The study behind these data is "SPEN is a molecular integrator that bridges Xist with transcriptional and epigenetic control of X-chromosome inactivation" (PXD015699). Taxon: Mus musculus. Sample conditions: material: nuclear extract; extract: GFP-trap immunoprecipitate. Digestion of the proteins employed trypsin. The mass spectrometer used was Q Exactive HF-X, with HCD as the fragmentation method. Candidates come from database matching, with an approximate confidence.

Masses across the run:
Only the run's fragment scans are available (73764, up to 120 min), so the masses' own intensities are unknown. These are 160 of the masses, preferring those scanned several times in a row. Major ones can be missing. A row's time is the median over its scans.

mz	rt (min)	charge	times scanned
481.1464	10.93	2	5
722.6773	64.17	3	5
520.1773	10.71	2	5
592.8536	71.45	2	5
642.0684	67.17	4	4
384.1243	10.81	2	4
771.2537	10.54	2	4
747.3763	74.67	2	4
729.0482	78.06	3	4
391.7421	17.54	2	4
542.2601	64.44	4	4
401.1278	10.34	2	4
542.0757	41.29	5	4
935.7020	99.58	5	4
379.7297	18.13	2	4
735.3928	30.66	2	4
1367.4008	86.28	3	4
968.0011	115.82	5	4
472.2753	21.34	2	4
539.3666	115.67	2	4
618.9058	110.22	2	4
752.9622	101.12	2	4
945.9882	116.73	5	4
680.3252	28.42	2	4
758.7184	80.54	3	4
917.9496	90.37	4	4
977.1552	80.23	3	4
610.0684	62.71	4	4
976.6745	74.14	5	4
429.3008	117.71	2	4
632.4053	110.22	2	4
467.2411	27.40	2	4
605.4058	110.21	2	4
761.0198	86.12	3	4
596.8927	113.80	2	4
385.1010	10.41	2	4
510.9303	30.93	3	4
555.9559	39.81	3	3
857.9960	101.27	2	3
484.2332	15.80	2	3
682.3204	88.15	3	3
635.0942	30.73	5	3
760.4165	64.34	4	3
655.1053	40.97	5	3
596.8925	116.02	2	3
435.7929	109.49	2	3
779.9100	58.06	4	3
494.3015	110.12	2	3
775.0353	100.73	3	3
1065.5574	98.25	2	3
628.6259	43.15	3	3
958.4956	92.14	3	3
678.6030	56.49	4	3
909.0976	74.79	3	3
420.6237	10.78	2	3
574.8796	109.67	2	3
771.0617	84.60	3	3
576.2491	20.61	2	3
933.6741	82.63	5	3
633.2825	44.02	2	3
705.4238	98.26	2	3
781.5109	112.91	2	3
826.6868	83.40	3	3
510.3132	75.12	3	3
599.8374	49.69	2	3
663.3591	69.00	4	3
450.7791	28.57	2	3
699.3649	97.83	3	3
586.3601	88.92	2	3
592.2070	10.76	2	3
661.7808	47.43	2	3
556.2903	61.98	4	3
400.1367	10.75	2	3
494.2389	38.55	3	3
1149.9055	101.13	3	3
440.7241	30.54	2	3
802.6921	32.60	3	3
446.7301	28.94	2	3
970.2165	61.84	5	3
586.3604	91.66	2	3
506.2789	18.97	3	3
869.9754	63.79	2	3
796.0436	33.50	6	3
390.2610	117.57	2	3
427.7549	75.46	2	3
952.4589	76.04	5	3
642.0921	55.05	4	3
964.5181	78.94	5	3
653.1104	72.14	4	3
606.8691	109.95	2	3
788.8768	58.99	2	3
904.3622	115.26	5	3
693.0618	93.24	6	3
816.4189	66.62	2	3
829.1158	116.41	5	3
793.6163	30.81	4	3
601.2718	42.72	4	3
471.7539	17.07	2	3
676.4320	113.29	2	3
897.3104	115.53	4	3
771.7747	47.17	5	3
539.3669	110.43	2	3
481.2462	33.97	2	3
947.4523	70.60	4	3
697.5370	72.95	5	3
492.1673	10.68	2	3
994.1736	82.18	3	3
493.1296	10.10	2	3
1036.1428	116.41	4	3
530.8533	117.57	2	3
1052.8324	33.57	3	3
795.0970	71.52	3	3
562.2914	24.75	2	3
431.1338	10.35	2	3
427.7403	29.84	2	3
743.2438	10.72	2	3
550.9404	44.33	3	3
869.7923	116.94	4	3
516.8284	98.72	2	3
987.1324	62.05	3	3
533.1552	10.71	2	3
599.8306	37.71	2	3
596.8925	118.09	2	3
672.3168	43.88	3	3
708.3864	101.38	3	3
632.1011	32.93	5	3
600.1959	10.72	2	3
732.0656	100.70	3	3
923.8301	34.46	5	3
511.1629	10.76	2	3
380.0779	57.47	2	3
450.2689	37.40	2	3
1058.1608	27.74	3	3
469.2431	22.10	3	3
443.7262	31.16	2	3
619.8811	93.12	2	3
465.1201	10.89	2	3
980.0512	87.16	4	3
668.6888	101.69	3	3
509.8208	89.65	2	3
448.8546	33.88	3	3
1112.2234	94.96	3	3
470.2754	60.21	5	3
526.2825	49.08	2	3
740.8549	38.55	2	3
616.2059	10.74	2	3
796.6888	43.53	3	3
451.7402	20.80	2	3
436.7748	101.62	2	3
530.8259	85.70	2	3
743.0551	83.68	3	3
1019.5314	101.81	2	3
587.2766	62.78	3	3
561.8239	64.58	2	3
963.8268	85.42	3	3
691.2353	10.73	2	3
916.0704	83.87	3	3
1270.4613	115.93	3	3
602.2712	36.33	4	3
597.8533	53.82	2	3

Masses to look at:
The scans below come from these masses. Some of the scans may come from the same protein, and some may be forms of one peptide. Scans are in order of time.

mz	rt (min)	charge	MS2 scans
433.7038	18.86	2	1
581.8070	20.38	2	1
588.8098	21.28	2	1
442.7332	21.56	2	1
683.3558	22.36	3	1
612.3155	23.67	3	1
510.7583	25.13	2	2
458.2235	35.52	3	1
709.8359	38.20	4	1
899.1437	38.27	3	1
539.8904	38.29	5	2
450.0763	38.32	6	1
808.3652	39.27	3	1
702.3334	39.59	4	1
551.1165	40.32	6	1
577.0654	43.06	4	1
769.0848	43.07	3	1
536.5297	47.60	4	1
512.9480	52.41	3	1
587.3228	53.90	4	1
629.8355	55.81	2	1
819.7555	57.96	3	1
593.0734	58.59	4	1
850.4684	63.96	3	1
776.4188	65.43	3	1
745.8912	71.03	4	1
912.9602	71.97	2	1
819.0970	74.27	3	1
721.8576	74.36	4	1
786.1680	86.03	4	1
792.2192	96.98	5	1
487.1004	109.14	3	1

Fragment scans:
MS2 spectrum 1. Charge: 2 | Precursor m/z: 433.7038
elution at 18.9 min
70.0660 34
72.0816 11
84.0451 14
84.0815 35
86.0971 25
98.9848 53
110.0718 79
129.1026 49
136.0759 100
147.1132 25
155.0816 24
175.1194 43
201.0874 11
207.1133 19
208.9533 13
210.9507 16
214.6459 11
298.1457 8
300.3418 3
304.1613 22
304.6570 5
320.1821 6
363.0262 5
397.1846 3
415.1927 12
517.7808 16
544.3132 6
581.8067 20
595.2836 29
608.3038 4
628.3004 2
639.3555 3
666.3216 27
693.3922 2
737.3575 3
Ranked matches:
- EAAYQER (99%)
Protein: RNA-binding protein 25 (Rbm25, B2RY56)
Ion assignments: 175.1194: y1 | 304.1613: y2 | 595.2836: y4 | 298.1457: y4^2+ | 666.3216: y5 | 737.3575: y6 | 201.0874: b2 | 415.1927: y3-NH3 | 84.0451: imm(E-H2O) | 136.0759: imm(Y)

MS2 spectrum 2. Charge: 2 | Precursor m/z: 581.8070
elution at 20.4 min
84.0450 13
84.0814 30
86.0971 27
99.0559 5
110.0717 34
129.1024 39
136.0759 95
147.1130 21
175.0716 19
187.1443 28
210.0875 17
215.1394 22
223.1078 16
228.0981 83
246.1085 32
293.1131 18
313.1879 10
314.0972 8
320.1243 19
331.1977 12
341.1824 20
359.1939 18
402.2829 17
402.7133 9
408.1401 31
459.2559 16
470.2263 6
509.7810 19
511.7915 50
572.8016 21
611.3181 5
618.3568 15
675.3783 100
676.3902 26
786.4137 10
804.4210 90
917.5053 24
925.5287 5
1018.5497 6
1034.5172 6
Ranked matches:
- GSTLEGSEVRK (99%)
Protein: Eukaryotic translation initiation factor 2D (Eif2d, Q61211)
Ion assignments: 147.1130: y1 | 402.2829: y3 | 618.3568: y5 | 675.3783: y6 | 804.4210: y7 | 402.7133: y7^2+ | 917.5053: y8 | 459.2559: y8^2+ | 1018.5497: y9 | 509.7810: y9^2+ | 246.1085: b3 | 359.1939: b4 | 129.1024: y1-H2O | 786.4137: y7-H2O | 228.0981: b3-H2O | 341.1824: b4-H2O | 470.2263: b5-H2O | 331.1977: a4 | 572.8016: precursor-H2O^2+ | 187.1443: TL-CO internal | 215.1394: TL internal | 84.0450: imm(E-H2O) | 84.0814: imm(K-NH3) | 86.0971: imm(L/I)

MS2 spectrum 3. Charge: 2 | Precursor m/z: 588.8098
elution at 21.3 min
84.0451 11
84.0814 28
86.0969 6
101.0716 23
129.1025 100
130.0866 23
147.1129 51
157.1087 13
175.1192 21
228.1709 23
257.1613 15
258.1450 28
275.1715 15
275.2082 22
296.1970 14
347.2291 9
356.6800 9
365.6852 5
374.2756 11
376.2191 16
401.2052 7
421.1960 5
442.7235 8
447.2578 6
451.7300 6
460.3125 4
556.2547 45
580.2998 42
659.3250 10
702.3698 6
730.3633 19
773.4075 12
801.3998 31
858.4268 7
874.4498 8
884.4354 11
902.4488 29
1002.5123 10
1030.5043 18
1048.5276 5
Ranked matches:
- RWGASTAATQK (99%)
Protein: Apoptotic chromatin condensation inducer in the nucleus (Acin1, Q9JIX8)
Ion assignments: 147.1129: y1 | 275.1715: y2 | 376.2191: y3 | 447.2578: y4 | 659.3250: b6 | 730.3633: b7 | 365.6852: b7^2+ | 801.3998: b8 | 401.2052: b8^2+ | 902.4488: b9 | 451.7300: b9^2+ | 1030.5043: b10 | 129.1025: y1-H2O | 130.0866: y1-NH3 | 257.1613: y2-H2O | 258.1450: y2-NH3 | 356.6800: b7-H2O^2+ | 884.4354: b9-H2O | 442.7235: b9-H2O^2+ | 702.3698: a7 | 773.4075: a8 | 874.4498: a9 | 1002.5123: a10 | 580.2998: precursor-NH3^2+ | 84.0451: imm(Q-NH3) | 84.0814: imm(K-NH3) | 101.0716: imm(Q)

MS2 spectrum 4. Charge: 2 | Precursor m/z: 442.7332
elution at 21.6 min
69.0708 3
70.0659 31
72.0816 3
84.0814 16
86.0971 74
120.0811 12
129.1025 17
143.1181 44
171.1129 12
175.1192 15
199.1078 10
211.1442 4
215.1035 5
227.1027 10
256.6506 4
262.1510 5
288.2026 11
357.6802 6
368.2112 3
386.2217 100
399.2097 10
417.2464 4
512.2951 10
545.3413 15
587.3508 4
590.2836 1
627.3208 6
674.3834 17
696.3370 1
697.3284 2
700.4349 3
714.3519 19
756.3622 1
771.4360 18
Ranked matches:
- GLSDIHSR (99%)
Protein: Abasic site processing protein HMCES (Hmces, Q8R1M0)
Ion assignments: 175.1192: y1 | 262.1510: y2 | 399.2097: y3 | 512.2951: y4 | 256.6506: y4^2+ | 627.3208: y5 | 714.3519: y6 | 357.6802: y6^2+ | 171.1129: b2 | 696.3370: y6-H2O | 697.3284: y6-NH3 | 143.1181: a2 | 86.0971: imm(L/I)

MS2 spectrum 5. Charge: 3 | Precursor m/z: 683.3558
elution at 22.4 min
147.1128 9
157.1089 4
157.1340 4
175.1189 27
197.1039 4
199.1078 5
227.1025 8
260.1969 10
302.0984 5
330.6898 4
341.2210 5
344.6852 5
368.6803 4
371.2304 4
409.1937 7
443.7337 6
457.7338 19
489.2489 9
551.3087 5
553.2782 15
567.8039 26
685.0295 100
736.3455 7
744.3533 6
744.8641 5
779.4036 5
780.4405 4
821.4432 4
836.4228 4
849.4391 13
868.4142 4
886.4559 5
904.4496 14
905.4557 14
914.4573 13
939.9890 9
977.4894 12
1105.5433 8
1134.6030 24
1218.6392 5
Ranked matches:
- GRHLSHPEPEQQHVIQR (90%)
Protein: Apoptotic chromatin condensation inducer in the nucleus (Acin1, Q9JIX8)
Ion assignments: 175.1189: y1 | 780.4405: y6 | 1134.6030: y9 | 567.8039: y9^2+ | 849.4391: y14^2+ | 551.3087: b5 | 344.6852: b6^2+ | 914.4573: b8 | 457.7338: b8^2+ | 157.1089: y1-H2O | 197.1039: b2-NH3 | 341.2210: VIQ internal
Probable second peptide in the scan: RHDAQQLQQLK [z=2] - 147.1128: y1 | 260.1969: y2 | 409.1937: b3 | 736.3455: b6 | 977.4894: b8 | 1105.5433: b9 | 1218.6392: b10

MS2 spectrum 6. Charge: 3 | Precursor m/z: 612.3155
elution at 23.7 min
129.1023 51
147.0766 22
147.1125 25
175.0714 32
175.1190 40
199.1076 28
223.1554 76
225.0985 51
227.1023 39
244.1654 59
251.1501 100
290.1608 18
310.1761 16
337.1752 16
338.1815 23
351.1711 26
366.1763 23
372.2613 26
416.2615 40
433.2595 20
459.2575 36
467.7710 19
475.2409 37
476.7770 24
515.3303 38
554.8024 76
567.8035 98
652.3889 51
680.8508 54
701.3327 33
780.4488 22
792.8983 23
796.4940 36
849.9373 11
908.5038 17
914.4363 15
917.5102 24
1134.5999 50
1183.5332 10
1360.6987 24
Against scan 5, this peptide measures about 213.12 Da lighter. The peaks in common include scan 5's y1, y6, y9 and y9^2+. Moved by the same mass, divided by the ion's charge: that scan's b5 to 338.1815 (b3 here), b8 to 701.3327 (b6 here), b8^2+ to 351.1711 (b6^2+ here).
Ranked matches:
- HLSHPEPEQQHVIQR (99%)
Protein: Apoptotic chromatin condensation inducer in the nucleus (Acin1, Q9JIX8)
Ion assignments: 175.1190: y1 | 416.2615: y3 | 515.3303: y4 | 652.3889: y5 | 780.4488: y6 | 908.5038: y7 | 1134.5999: y9 | 567.8035: y9^2+ | 1360.6987: y11 | 680.8508: y11^2+ | 792.8983: y13^2+ | 251.1501: b2 | 338.1815: b3 | 475.2409: b4 | 701.3327: b6 | 351.1711: b6^2+ | 223.1554: a2 | 199.1076: PE-CO internal | 225.0985: SH internal | 227.1023: PE internal

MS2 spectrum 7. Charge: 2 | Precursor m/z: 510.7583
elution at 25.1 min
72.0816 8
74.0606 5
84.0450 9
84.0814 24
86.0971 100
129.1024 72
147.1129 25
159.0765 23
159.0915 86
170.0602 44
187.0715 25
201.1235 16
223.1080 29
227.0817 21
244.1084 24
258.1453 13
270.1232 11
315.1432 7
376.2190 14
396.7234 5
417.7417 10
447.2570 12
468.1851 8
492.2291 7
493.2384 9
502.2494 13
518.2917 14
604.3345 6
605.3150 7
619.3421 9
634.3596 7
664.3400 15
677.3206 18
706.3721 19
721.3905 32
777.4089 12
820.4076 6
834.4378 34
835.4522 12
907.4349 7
Against scan 3, this peptide measures about 156.10 Da lighter. Shared peaks include that scan's y1, y3 and y4.
Ranked matches:
- WGASTAATQK (99%)
Protein: Apoptotic chromatin condensation inducer in the nucleus (Acin1, Q9JIX8)
Ion assignments: 147.1129: y1 | 376.2190: y3 | 447.2570: y4 | 518.2917: y5 | 619.3421: y6 | 706.3721: y7 | 777.4089: y8 | 834.4378: y9 | 244.1084: b2 | 315.1432: b3 | 129.1024: y1-H2O | 258.1453: y2-NH3 | 502.2494: precursor-NH3^2+ | 74.0606: imm(T) | 84.0450: imm(Q-NH3) | 84.0814: imm(K-NH3) | 159.0915: imm(W)

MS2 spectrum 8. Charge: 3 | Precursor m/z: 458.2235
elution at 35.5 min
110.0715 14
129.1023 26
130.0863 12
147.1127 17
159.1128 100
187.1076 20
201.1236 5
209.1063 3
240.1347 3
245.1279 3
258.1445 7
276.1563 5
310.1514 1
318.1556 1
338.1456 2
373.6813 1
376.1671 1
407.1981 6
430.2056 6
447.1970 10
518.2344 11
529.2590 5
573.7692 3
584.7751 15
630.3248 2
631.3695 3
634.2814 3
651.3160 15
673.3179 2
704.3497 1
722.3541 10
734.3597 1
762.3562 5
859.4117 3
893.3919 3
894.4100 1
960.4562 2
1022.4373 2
Ranked matches:
- SVEPTHAPFMEK (99%)
Protein: Microtubule-actin cross-linking factor 1, isoforms 1/2/3/4 (Macf1, Q9QXZ0)
Ion assignments: 147.1127: y1 | 276.1563: y2 | 407.1981: y3 | 859.4117: y7 | 430.2056: y7^2+ | 960.4562: y8 | 529.2590: y9^2+ | 187.1076: b2 | 651.3160: b6 | 722.3541: b7 | 129.1023: y1-H2O | 130.0863: y1-NH3 | 258.1445: y2-H2O | 634.2814: y5-NH3 | 584.7751: y10-H2O^2+ | 704.3497: b7-H2O | 159.1128: a2 | 245.1279: PF internal | 310.1514: THA internal | 376.1671: PFM internal | 110.0715: imm(H)

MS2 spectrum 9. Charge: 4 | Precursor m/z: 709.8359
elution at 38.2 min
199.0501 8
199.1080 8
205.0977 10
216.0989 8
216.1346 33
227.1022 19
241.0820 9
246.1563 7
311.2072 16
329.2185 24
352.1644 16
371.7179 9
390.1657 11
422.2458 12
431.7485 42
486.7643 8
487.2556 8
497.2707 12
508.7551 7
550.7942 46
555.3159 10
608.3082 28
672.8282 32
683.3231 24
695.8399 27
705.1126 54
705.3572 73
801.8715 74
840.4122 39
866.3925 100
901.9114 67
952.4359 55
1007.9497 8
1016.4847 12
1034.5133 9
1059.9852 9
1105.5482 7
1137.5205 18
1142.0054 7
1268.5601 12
Ranked matches:
- SKLPEYSQTAEEEEDQETPSRNLR (99%)
Protein: Apoptotic chromatin condensation inducer in the nucleus (Acin1, Q9JIX8)
Ion assignments: 371.7179: y6^2+ | 422.2458: y7^2+ | 486.7643: y8^2+ | 550.7942: y9^2+ | 608.3082: y10^2+ | 672.8282: y11^2+ | 801.8715: y13^2+ | 866.3925: y14^2+ | 901.9114: y15^2+ | 952.4359: y16^2+ | 1059.9852: y18^2+ | 216.1346: b2 | 329.2185: b3 | 555.3159: b5 | 1034.5133: b9 | 1105.5482: b10 | 1007.9497: y17-NH3^2+ | 199.1080: b2-NH3 | 311.2072: b3-H2O | 508.7551: b9-H2O^2+ | 216.0989: SQ internal | 227.1022: PE internal | 390.1657: PEY internal

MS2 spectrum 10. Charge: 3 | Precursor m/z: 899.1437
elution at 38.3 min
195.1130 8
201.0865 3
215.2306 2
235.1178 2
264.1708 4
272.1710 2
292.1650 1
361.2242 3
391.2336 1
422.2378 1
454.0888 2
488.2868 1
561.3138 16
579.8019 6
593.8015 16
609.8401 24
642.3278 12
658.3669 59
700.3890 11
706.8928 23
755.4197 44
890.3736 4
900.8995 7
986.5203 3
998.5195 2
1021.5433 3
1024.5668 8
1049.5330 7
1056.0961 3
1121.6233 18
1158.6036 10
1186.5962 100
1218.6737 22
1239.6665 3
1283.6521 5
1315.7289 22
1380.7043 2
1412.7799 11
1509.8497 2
Ranked matches:
- AEEQGAPRPLHPPPPPPVQPPPHPR (90%)
Protein: Apoptotic chromatin condensation inducer in the nucleus (Acin1, Q9JIX8)
Ion assignments: 272.1710: y2 | 700.3890: y6 | 1024.5668: y9 | 1121.6233: y10 | 561.3138: y10^2+ | 1218.6737: y11 | 609.8401: y11^2+ | 1315.7289: y12 | 658.3669: y12^2+ | 1412.7799: y13 | 706.8928: y13^2+ | 755.4197: y14^2+ | 201.0865: b2 | 1049.5330: b10 | 1186.5962: b11 | 593.8015: b11^2+ | 1283.6521: b12 | 642.3278: b12^2+ | 1380.7043: b13 | 998.5195: b19^2+ | 1239.6665: y23-NH3^2+ | 1021.5433: a10 | 1158.6036: a11 | 195.1130: PP internal | 235.1178: HP internal | 292.1650: PPP internal | 391.2336: PPPV internal | 422.2378: PPVQ internal | 488.2868: PPPPV internal

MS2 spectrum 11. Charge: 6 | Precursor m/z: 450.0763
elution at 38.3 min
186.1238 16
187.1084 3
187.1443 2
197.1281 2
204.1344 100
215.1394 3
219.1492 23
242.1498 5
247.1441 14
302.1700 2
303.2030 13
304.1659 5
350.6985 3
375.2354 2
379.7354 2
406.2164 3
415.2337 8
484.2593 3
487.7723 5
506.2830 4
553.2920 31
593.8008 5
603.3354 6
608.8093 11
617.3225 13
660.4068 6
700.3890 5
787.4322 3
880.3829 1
Ranked matches:
- AEEQGAPRPLHPPPPPPVQPPPHPR (60%)
Protein: Apoptotic chromatin condensation inducer in the nucleus (Acin1, Q9JIX8), if the peptide is right
Ion assignments: 506.2830: y4 | 603.3354: y5 | 302.1700: y5^2+ | 700.3890: y6 | 350.6985: y6^2+ | 593.8008: b11^2+ | 406.2164: y7-NH3^2+

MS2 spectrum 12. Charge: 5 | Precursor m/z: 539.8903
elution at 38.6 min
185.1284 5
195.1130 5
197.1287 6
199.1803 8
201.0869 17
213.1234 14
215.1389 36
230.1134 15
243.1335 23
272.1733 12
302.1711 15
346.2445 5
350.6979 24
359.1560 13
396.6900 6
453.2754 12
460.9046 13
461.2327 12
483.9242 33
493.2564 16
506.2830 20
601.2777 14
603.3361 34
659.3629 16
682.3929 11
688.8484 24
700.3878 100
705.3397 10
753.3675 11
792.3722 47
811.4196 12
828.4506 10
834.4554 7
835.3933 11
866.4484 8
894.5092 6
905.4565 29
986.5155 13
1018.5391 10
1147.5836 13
Same neutral mass as scan 10, at another charge and at about the same time. Shared peaks include that scan's b2, y2 and y6.
Ranked matches:
- AEEQGAPRPLHPPPPPPVQPPPHPR (90%)
Protein: Apoptotic chromatin condensation inducer in the nucleus (Acin1, Q9JIX8)
Ion assignments: 272.1733: y2 | 506.2830: y4 | 603.3361: y5 | 302.1711: y5^2+ | 700.3878: y6 | 350.6979: y6^2+ | 828.4506: y7 | 201.0869: b2 | 460.9046: b13^3+ | 493.2564: b14^3+ | 811.4196: y7-NH3

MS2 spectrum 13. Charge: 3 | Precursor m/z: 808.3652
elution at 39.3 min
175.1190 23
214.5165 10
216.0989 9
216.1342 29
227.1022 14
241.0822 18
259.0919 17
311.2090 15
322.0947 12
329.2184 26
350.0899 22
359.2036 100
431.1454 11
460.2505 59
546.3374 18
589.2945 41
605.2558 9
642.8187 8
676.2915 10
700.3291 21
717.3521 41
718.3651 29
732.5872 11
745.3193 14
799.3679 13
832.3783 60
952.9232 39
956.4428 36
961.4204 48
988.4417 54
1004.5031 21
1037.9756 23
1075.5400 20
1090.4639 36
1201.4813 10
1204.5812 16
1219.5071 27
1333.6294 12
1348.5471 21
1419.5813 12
Ranked matches:
- SKLPEYSQAAEEEEDQETPSR (99%)
Protein: a variant or close relative of Apoptotic chromatin condensation inducer in the nucleus (Acin1, Q9JIX8)
Ion assignments: 175.1190: y1 | 359.2036: y3 | 460.2505: y4 | 589.2945: y5 | 717.3521: y6 | 832.3783: y7 | 961.4204: y8 | 1090.4639: y9 | 1219.5071: y10 | 1348.5471: y11 | 1419.5813: y12 | 216.1342: b2 | 329.2184: b3 | 1004.5031: b9 | 1075.5400: b10 | 1204.5812: b11 | 1333.6294: b12 | 700.3291: y6-NH3 | 311.2090: b3-H2O | 216.0989: SQ internal | 227.1022: PE internal | 241.0822: EE-H2O internal | 259.0919: EE internal | 605.2558: PEYSQ internal | 676.2915: PEYSQA internal

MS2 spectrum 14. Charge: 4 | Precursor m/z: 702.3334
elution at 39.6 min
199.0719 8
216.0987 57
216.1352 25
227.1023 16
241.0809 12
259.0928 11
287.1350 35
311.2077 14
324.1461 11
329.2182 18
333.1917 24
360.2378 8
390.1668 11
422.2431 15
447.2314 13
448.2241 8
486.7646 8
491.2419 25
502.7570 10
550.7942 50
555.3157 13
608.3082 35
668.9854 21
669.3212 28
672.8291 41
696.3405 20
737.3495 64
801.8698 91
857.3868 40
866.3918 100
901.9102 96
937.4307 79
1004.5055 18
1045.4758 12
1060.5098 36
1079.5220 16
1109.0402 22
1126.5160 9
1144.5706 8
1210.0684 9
Relative to scan 13, the neutral mass is about 383.23 Da heavier. Recurring here: scan 13's b2, b3 and b9.
Ranked matches:
- SKLPEYSQAAEEEEDQETPSRNLR (99%)
Protein: a variant or close relative of Apoptotic chromatin condensation inducer in the nucleus (Acin1, Q9JIX8)
Ion assignments: 422.2431: y7^2+ | 486.7646: y8^2+ | 550.7942: y9^2+ | 608.3082: y10^2+ | 672.8291: y11^2+ | 737.3495: y12^2+ | 801.8698: y13^2+ | 866.3918: y14^2+ | 901.9102: y15^2+ | 937.4307: y16^2+ | 1126.5160: y19^2+ | 216.1352: b2 | 329.2182: b3 | 555.3157: b5 | 1004.5055: b9 | 502.7570: b9^2+ | 857.3868: y14-H2O^2+ | 311.2077: b3-H2O | 216.0987: SQ internal | 227.1023: PE internal | 241.0809: EE-H2O internal | 259.0928: EE internal | 287.1350: SQA internal | 390.1668: PEY internal

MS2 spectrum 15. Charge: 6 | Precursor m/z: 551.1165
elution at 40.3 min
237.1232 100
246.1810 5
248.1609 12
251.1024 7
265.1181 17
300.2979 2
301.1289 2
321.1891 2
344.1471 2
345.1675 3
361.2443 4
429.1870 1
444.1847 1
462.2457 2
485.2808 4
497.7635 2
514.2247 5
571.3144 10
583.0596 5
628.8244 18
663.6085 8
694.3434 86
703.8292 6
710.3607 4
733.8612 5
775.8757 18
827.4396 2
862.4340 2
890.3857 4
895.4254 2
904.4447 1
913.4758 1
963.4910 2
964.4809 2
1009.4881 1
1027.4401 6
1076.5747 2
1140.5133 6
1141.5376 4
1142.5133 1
Ranked matches: no reliable match

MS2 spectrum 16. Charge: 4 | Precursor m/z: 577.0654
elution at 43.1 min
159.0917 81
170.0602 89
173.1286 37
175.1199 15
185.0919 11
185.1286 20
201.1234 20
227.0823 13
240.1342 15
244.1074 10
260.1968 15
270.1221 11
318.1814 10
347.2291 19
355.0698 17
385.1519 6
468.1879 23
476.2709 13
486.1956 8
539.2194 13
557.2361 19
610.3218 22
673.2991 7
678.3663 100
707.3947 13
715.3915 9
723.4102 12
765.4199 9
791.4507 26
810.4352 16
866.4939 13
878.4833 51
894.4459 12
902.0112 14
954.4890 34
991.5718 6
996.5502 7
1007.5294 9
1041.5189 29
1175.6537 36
Ranked matches:
- WGASTAATQKKPSISITTESLK (99%)
Protein: Apoptotic chromatin condensation inducer in the nucleus (Acin1, Q9JIX8)
Ion assignments: 260.1968: y2 | 347.2291: y3 | 476.2709: y4 | 678.3663: y6 | 791.4507: y7 | 878.4833: y8 | 991.5718: y9 | 1175.6537: y11 | 866.4939: y16^2+ | 902.0112: y17^2+ | 244.1074: b2 | 185.0919: PS internal | 159.0917: imm(W)
Probable second peptide in the scan: LSGSSLGSFTAK [z=2] - 201.1234: b2 | 610.3218: y6 | 810.4352: y8 | 954.4890: y10 | 1041.5189: y11

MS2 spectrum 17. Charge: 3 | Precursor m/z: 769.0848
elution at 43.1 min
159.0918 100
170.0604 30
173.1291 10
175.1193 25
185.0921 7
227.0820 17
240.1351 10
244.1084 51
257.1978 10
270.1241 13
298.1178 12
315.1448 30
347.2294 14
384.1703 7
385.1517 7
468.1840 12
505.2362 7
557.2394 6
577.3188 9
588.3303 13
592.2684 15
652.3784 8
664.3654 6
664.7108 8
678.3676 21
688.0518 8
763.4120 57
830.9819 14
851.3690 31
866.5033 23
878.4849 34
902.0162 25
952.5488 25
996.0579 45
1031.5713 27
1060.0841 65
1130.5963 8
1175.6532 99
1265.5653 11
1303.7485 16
The same neutral mass as scan 16, at another charge and at about the same time. Shared peaks include scan 16's b2, y3, y6, y8, y11, y16^2+ and y17^2+.
Ranked matches:
- WGASTAATQKKPSISITTESLK (99%)
Protein: Apoptotic chromatin condensation inducer in the nucleus (Acin1, Q9JIX8)
Ion assignments: 347.2294: y3 | 577.3188: y5 | 678.3676: y6 | 878.4849: y8 | 1175.6532: y11 | 588.3303: y11^2+ | 1303.7485: y12 | 652.3784: y12^2+ | 830.9819: y15^2+ | 866.5033: y16^2+ | 902.0162: y17^2+ | 952.5488: y18^2+ | 996.0579: y19^2+ | 1031.5713: y20^2+ | 688.0518: y20^3+ | 1060.0841: y21^2+ | 244.1084: b2 | 315.1448: b3 | 1130.5963: b11 | 384.1703: b4-H2O | 763.4120: precursor-NH3^3+ | 185.0921: PS internal | 257.1978: KK internal | 159.0918: imm(W)

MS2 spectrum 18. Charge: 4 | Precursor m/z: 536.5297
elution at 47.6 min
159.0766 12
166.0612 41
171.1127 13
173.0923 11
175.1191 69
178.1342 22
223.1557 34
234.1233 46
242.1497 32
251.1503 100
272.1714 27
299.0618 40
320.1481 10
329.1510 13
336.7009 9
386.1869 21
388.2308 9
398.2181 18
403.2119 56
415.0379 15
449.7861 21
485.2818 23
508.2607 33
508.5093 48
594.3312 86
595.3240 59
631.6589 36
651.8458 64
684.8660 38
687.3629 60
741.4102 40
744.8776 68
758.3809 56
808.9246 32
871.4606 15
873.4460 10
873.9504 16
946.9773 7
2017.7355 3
Ranked matches:
- LHFEKDADSSDRIIIPMR (99%)
Protein: Abasic site processing protein HMCES (Hmces, Q8R1M0)
Ion assignments: 175.1191: y1 | 403.2119: y3 | 449.7861: y7^2+ | 594.3312: y10^2+ | 651.8458: y11^2+ | 687.3629: y12^2+ | 744.8776: y13^2+ | 808.9246: y14^2+ | 873.4460: y15^2+ | 946.9773: y16^2+ | 631.6589: y16^3+ | 508.2607: y17^4+ | 251.1503: b2 | 398.2181: b3 | 386.1869: y3-NH3 | 223.1557: a2 | 508.5093: y17^4+ isotope | 873.9504: y15^2+ isotope

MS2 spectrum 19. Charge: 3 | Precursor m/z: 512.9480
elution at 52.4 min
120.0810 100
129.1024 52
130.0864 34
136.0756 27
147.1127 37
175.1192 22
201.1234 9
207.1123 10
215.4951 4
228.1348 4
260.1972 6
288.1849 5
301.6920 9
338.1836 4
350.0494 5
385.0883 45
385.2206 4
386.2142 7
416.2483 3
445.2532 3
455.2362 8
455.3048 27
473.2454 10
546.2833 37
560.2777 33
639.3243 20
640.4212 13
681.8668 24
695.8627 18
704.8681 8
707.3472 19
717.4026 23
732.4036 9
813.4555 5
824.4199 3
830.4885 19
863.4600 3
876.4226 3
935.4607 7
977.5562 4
Ranked matches:
- RGATSSFLDRWLK (99%)
Protein: Abasic site processing protein HMCES (Hmces, Q8R1M0)
Ion assignments: 147.1127: y1 | 260.1972: y2 | 301.6920: y4^2+ | 717.4026: y5 | 830.4885: y6 | 977.5562: y7 | 386.2142: b4 | 473.2454: b5 | 560.2777: b6 | 707.3472: b7 | 935.4607: b9 | 546.2833: b10^2+ | 639.3243: b11^2+ | 695.8627: b12^2+ | 129.1024: y1-H2O | 130.0864: y1-NH3 | 813.4555: y6-NH3 | 681.8668: y12-H2O^2+ | 455.2362: b5-H2O | 445.2532: a5 | 385.2206: LDR internal | 120.0810: imm(F)

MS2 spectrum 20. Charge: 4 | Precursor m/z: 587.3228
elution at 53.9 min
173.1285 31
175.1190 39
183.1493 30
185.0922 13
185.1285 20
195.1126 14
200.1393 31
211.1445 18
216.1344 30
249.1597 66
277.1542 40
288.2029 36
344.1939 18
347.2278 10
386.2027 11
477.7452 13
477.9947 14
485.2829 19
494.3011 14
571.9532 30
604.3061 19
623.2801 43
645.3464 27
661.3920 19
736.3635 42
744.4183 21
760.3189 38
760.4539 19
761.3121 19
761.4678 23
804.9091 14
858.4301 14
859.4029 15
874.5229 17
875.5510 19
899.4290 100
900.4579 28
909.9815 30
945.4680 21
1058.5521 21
Ranked matches:
- ALSKQPLWNHLLSYYKEQK (90%)
Protein: Regulator of nonsense transcripts 1 (Upf1, Q9EPU0)
Ion assignments: 858.4301: y6 | 945.4680: y7 | 1058.5521: y8 | 804.9091: y12^2+ | 909.9815: y14^2+ | 185.1285: b2 | 386.2027: y3-H2O

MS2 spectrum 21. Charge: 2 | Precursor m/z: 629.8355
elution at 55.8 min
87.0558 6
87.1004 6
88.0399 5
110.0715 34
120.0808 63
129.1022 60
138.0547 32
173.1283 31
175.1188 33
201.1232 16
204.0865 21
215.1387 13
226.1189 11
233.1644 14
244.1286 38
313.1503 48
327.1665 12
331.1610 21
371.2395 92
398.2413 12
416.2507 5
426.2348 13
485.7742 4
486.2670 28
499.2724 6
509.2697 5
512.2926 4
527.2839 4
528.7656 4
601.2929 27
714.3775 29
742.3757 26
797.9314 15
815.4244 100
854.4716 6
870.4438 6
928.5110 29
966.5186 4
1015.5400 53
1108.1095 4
Ranked matches:
- SGVSITIDDPVR (99%)
Protein: Apoptotic chromatin condensation inducer in the nucleus (Acin1, Q9JIX8)
Ion assignments: 175.1188: y1 | 371.2395: y3 | 486.2670: y4 | 601.2929: y5 | 714.3775: y6 | 815.4244: y7 | 928.5110: y8 | 1015.5400: y9 | 244.1286: b3 | 331.1610: b4 | 499.2724: y9-H2O^2+ | 226.1189: b3-H2O | 313.1503: b4-H2O | 426.2348: b5-H2O | 527.2839: b6-H2O | 173.1283: SI-CO internal | 201.1232: SI internal | 215.1387: IT internal | 88.0399: imm(D)

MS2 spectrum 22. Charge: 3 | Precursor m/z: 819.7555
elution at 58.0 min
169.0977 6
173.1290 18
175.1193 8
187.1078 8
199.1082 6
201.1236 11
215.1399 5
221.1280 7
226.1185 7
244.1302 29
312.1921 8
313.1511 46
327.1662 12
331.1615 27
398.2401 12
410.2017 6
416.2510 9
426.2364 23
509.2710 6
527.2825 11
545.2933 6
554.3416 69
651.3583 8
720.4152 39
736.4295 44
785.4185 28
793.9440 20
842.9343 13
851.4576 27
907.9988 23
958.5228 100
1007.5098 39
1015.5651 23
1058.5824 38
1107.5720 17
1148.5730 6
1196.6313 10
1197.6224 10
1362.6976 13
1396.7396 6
Ranked matches:
- SGVSITIDDPVRTAQVPS[Phospho]PPRGK (90%)
Protein: Apoptotic chromatin condensation inducer in the nucleus (Acin1, Q9JIX8)
Ion assignments: 554.3416: y5 | 785.4185: y14^2+ | 842.9343: y15^2+ | 1007.5098: y18^2+ | 1107.5720: y20^2+ | 244.1302: b3 | 331.1615: b4 | 545.2933: b6 | 187.1078: y2-NH3 | 720.4152: y7-H3PO4 | 736.4295: y14-H3PO4^2+ | 793.9440: y15-H3PO4^2+ | 851.4576: y16-H3PO4^2+ | 907.9988: y17-H3PO4^2+ | 958.5228: y18-H3PO4^2+ | 1058.5824: y20-H3PO4^2+ | 226.1185: b3-H2O | 313.1511: b4-H2O | 426.2364: b5-H2O | 527.2825: b6-H2O | 173.1290: SI-CO internal | 201.1236: SI internal | 215.1399: IT internal

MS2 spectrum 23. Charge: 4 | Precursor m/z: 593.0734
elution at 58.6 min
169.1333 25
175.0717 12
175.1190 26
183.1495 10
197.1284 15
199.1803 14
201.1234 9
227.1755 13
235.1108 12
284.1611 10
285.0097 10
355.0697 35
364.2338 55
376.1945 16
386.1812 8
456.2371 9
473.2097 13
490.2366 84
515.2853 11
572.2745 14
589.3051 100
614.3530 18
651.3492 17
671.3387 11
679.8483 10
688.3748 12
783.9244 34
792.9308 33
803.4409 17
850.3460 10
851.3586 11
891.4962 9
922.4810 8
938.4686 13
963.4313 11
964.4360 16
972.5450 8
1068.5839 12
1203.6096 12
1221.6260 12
Ranked matches:
- LIHPIDNITFHPVSPVVNNSR (99%)
Protein: Abasic site processing protein HMCES (Hmces, Q8R1M0)
Ion assignments: 175.1190: y1 | 376.1945: y3 | 490.2366: y4 | 589.3051: y5 | 688.3748: y6 | 1068.5839: y10 | 783.9244: y14^2+ | 227.1755: b2 | 364.2338: b3 | 803.4409: b7 | 651.3492: b11^2+ | 792.9308: b14^2+ | 473.2097: y4-NH3 | 572.2745: y5-NH3 | 199.1803: a2 | 169.1333: PV-CO internal | 197.1284: PV internal | 284.1611: PVS internal | 386.1812: TFH internal

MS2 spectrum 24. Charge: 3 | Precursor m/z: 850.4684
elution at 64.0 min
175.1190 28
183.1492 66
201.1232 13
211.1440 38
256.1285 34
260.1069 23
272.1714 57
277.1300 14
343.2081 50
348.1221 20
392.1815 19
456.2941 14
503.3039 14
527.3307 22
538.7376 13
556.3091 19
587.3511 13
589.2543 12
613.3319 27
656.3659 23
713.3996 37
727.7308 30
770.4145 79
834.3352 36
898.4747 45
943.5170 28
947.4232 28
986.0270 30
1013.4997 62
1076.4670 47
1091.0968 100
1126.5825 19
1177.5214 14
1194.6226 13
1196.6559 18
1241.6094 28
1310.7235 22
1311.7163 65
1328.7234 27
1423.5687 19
Ranked matches:
- SAPLPLTVEELAPAKGITEEPMKK (60%)
Protein: a variant or close relative of Apoptotic chromatin condensation inducer in the nucleus (Acin1, Q9JIX8), if the peptide is right
Ion assignments: 503.3039: y4 | 1328.7234: y12 | 986.0270: y18^2+ | 1091.0968: y20^2+ | 256.1285: b3 | 1310.7235: y12-H2O
Probable second peptide in the scan: QSRMDTDLETMDLDQGGEALAPR [z=3] - 175.1190: y1 | 272.1714: y2 | 343.2081: y3 | 456.2941: y4 | 527.3307: y5 | 770.4145: y8 | 834.3352: b7 | 898.4747: y9 | 947.4232: b8 | 1013.4997: y10 | 1076.4670: b9 | 1126.5825: y11 | 1177.5214: b10 | 1241.6094: y12

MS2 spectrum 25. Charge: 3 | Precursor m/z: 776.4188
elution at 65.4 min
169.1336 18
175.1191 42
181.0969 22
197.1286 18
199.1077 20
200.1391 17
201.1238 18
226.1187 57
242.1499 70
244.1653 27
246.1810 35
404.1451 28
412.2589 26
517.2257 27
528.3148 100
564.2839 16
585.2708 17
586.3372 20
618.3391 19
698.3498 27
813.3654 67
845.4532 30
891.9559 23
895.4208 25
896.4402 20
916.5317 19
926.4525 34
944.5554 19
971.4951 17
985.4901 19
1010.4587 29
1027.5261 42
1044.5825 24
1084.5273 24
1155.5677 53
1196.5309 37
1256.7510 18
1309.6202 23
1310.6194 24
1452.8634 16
Ranked matches:
- [Acetyl]-AERGELDLTGAKQNTGVWLVK (99%)
Protein: General transcription factor IIF subunit 2 (Gtf2f2, Q8R0A0)
Ion assignments: 246.1810: y2 | 916.5317: y8 | 1044.5825: y9 | 585.2708: b5 | 698.3498: b6 | 813.3654: b7 | 926.4525: b8 | 1084.5273: b10 | 1155.5677: b11 | 891.9559: b17^2+ | 528.3148: y4-NH3

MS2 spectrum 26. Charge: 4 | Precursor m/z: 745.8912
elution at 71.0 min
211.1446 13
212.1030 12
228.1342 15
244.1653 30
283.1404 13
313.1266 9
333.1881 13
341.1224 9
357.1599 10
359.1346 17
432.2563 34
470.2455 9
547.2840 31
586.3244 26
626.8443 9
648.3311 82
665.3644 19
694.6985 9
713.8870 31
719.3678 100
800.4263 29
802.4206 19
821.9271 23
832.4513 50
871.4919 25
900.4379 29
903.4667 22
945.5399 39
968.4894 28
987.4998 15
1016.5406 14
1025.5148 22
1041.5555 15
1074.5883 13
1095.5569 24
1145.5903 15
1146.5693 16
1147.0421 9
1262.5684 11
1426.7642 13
Ranked matches:
- KDIWVQEPESKDVPALEITHTFLER (90%)
Protein: Amine oxidase [flavin-containing] A (Maoa, Q64133)
Ion assignments: 665.3644: y5 | 333.1881: y5^2+ | 802.4206: y6 | 903.4667: y7 | 1016.5406: y8 | 1145.5903: y9 | 1426.7642: y12 | 713.8870: y12^2+ | 1041.5555: y18^2+ | 694.6985: y18^3+ | 547.2840: y4-NH3 | 648.3311: y5-NH3 | 228.1342: VQ internal

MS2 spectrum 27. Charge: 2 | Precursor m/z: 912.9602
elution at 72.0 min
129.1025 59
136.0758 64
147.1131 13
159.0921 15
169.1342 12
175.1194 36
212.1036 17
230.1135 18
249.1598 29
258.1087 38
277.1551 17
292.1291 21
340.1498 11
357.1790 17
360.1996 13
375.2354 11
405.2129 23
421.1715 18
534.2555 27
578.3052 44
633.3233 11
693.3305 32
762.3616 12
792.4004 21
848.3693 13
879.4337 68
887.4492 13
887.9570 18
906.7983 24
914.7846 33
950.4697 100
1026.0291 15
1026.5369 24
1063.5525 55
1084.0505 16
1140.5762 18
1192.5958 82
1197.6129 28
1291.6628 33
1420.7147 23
Ranked matches:
- LYQEVEIASVDAFQGR (99%)
Protein: Regulator of nonsense transcripts 1 (Upf1, Q9EPU0)
Ion assignments: 175.1194: y1 | 360.1996: y3 | 578.3052: y5 | 693.3305: y6 | 792.4004: y7 | 879.4337: y8 | 950.4697: y9 | 1063.5525: y10 | 1192.5958: y11 | 1291.6628: y12 | 1420.7147: y13 | 277.1551: b2 | 405.2129: b3 | 534.2555: b4 | 633.3233: b5 | 762.3616: b6 | 249.1598: a2 | 230.1135: QE-CO internal | 258.1087: QE internal | 292.1291: YQ internal | 357.1790: QEV internal | 421.1715: YQE internal | 136.0758: imm(Y)

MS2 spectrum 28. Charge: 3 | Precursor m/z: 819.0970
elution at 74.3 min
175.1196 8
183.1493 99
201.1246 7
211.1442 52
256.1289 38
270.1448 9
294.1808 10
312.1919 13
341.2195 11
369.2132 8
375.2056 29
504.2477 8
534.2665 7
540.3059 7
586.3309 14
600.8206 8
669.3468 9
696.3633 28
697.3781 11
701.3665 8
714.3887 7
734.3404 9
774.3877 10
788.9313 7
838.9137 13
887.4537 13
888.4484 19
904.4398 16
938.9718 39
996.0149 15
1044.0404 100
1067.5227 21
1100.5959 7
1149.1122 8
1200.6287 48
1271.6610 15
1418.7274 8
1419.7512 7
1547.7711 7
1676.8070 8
Ranked matches:
- SAPLPLTVEEFAPAKGITEEPMK (99%)
Protein: Apoptotic chromatin condensation inducer in the nucleus (Acin1, Q9JIX8)
Ion assignments: 375.2056: y3 | 504.2477: y4 | 734.3404: y6 | 904.4398: y8 | 1200.6287: y11 | 600.8206: y11^2+ | 1271.6610: y12 | 1418.7274: y13 | 1547.7711: y14 | 774.3877: y14^2+ | 1676.8070: y15 | 838.9137: y15^2+ | 888.4484: y16^2+ | 938.9718: y17^2+ | 1044.0404: y19^2+ | 1100.5959: y20^2+ | 1149.1122: y21^2+ | 256.1289: b3 | 369.2132: b4 | 701.3665: y13-NH3^2+ | 341.2195: a4 | 183.1493: PL-CO internal | 201.1246: TV internal | 211.1442: PL internal | 294.1808: PLT-H2O internal | 312.1919: PLT internal | 540.3059: PLTVE internal | 669.3468: PLTVEE internal

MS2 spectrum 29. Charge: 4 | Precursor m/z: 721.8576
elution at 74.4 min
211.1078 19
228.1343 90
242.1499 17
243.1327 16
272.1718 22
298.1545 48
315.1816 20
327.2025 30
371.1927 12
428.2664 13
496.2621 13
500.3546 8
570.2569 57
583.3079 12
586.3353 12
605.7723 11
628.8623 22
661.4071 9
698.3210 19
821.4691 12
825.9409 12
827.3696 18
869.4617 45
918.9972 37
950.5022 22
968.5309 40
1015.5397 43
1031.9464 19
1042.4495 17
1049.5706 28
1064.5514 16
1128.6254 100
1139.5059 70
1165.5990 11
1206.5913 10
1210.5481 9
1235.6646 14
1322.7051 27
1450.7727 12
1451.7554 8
Ranked matches:
- GAIEVLIREYSSELNAPSQESDSHPR (90%)
Protein: RNA-binding protein 25 (Rbm25, B2RY56)
Ion assignments: 272.1718: y2 | 496.2621: y4 | 698.3210: y6 | 827.3696: y7 | 1042.4495: y9 | 1139.5059: y10 | 570.2569: y10^2+ | 1210.5481: y11 | 605.7723: y11^2+ | 242.1499: b3 | 371.1927: b4
Probable second peptide in the scan: WKLGDDIDLIVR [z=2] - 315.1816: b2 | 428.2664: b3 | 500.3546: y4 | 1015.5397: y9 | 1128.6254: y10

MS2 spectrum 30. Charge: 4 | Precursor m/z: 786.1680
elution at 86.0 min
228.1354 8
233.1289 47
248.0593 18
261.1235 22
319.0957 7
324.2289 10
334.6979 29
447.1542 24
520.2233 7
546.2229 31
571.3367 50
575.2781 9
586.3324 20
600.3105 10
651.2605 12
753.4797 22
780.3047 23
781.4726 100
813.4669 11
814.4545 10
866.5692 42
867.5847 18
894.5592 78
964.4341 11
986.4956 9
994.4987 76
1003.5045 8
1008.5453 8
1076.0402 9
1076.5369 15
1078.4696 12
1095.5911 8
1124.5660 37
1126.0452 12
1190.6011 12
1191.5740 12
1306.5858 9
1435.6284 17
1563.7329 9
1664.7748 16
Ranked matches:
- RFPVAPLIPYPLITKEDINAIEMEEDK (99%)
Protein: RNA-binding protein 25 (Rbm25, B2RY56)
Ion assignments: 520.2233: y4 | 651.2605: y5 | 780.3047: y6 | 964.4341: y8 | 1078.4696: y9 | 1191.5740: y10 | 1306.5858: y11 | 1435.6284: y12 | 1563.7329: y13 | 1664.7748: y14 | 994.4987: y17^2+ | 1076.0402: y18^2+ | 1124.5660: y19^2+ | 571.3367: b5 | 334.6979: b6^2+ | 781.4726: b7 | 894.5592: b8 | 753.4797: a7 | 228.1354: IN internal | 233.1289: PY-CO internal | 261.1235: PY internal | 324.2289: PLI internal | 1076.5369: y18^2+ isotope

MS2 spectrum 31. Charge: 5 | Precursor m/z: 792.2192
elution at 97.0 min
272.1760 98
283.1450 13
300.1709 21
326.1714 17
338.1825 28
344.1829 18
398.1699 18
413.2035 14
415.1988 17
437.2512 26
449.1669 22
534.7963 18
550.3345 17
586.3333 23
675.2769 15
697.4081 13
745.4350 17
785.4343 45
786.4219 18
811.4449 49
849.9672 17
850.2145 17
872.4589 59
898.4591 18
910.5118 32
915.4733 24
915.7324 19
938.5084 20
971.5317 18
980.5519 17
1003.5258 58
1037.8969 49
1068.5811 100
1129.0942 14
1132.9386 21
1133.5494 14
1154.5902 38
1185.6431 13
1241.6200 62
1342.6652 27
Ranked matches:
- WLDFGEVATQEALKLIHPIDNITFHPVSPVVNNSR (60%)
Protein: Abasic site processing protein HMCES (Hmces, Q8R1M0), if the peptide is right
Ion assignments: 785.4343: y7 | 872.4589: y8 | 971.5317: y9 | 1068.5811: y10 | 534.7963: y10^2+ | 898.4591: y16^2+ | 1003.5258: y18^2+ | 300.1709: b2 | 415.1988: b3 | 272.1760: a2 | 326.1714: PID internal | 449.1669: DFGE internal

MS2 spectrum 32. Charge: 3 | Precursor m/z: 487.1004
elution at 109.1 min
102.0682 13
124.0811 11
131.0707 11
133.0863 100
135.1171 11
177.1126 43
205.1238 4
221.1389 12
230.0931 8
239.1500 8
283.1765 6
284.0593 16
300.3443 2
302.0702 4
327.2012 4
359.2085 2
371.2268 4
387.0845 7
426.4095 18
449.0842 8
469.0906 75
Ranked matches: unassigned

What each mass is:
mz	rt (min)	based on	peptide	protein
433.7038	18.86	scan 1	EAAYQER	Rbm25
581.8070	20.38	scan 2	GSTLEGSEVRK	Eif2d
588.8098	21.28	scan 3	RWGASTAATQK	Acin1
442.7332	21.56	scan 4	GLSDIHSR	Hmces
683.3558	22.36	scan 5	GRHLSHPEPEQQHVIQR	Acin1
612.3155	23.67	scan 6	HLSHPEPEQQHVIQR	Acin1
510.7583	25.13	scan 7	WGASTAATQK	Acin1
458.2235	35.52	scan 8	SVEPTHAPFMEK	Macf1
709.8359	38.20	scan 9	SKLPEYSQTAEEEEDQETPSRNLR	Acin1
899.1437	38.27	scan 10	AEEQGAPRPLHPPPPPPVQPPPHPR	Acin1
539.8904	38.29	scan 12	AEEQGAPRPLHPPPPPPVQPPPHPR	Acin1
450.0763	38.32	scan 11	AEEQGAPRPLHPPPPPPVQPPPHPR (uncertain)	Acin1, if the peptide is right
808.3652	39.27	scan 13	SKLPEYSQAAEEEEDQETPSR	a variant or close relative of Acin1
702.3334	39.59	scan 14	SKLPEYSQAAEEEEDQETPSRNLR	a variant or close relative of Acin1
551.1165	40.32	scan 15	unknown	-
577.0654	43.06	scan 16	WGASTAATQKKPSISITTESLK	Acin1
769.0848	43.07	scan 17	WGASTAATQKKPSISITTESLK	Acin1
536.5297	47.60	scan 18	LHFEKDADSSDRIIIPMR	Hmces
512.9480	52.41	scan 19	RGATSSFLDRWLK	Hmces
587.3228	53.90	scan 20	ALSKQPLWNHLLSYYKEQK	Upf1
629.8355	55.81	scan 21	SGVSITIDDPVR	Acin1
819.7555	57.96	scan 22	SGVSITIDDPVRTAQVPS[Phospho]PPRGK	Acin1
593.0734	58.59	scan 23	LIHPIDNITFHPVSPVVNNSR	Hmces
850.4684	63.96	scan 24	SAPLPLTVEELAPAKGITEEPMKK (uncertain)	a variant or close relative of Acin1, if the peptide is right
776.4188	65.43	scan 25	[Acetyl]-AERGELDLTGAKQNTGVWLVK	Gtf2f2
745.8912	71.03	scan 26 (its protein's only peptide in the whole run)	KDIWVQEPESKDVPALEITHTFLER	Maoa (rests on one peptide)
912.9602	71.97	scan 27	LYQEVEIASVDAFQGR	Upf1
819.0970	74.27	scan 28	SAPLPLTVEEFAPAKGITEEPMK	Acin1
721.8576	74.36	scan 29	GAIEVLIREYSSELNAPSQESDSHPR	Rbm25
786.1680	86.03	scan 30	RFPVAPLIPYPLITKEDINAIEMEEDK	Rbm25
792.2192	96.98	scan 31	WLDFGEVATQEALKLIHPIDNITFHPVSPVVNNSR (uncertain)	Hmces, if the peptide is right
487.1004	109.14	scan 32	unknown	-

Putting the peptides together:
- Scans 1, 29 and 30: 3 peptides of RNA-binding protein 25 (Rbm25, B2RY56). These scans cover residues 208-233, 246-272 and 449-455 of its 838 residues.
- Scans 3, 5, 6, 7, 9, 10, 12, 13, 14, 16, 17, 21, 22 and 28: 12 peptides of Apoptotic chromatin condensation inducer in the nucleus (Acin1, Q9JIX8) or of its close relatives. Scans 11 and 24 may belong here too.
- Scans 4, 18, 19 and 23: 4 peptides of Abasic site processing protein HMCES (Hmces, Q8R1M0). These scans cover residues 57-74, 204-211, 239-259 and 327-339 of its 353 residues. Scan 31 may belong here too.
- Scans 20 and 27: 2 peptides of Regulator of nonsense transcripts 1 (Upf1, Q9EPU0). These scans cover residues 823-838 and 884-902 of its 1124 residues.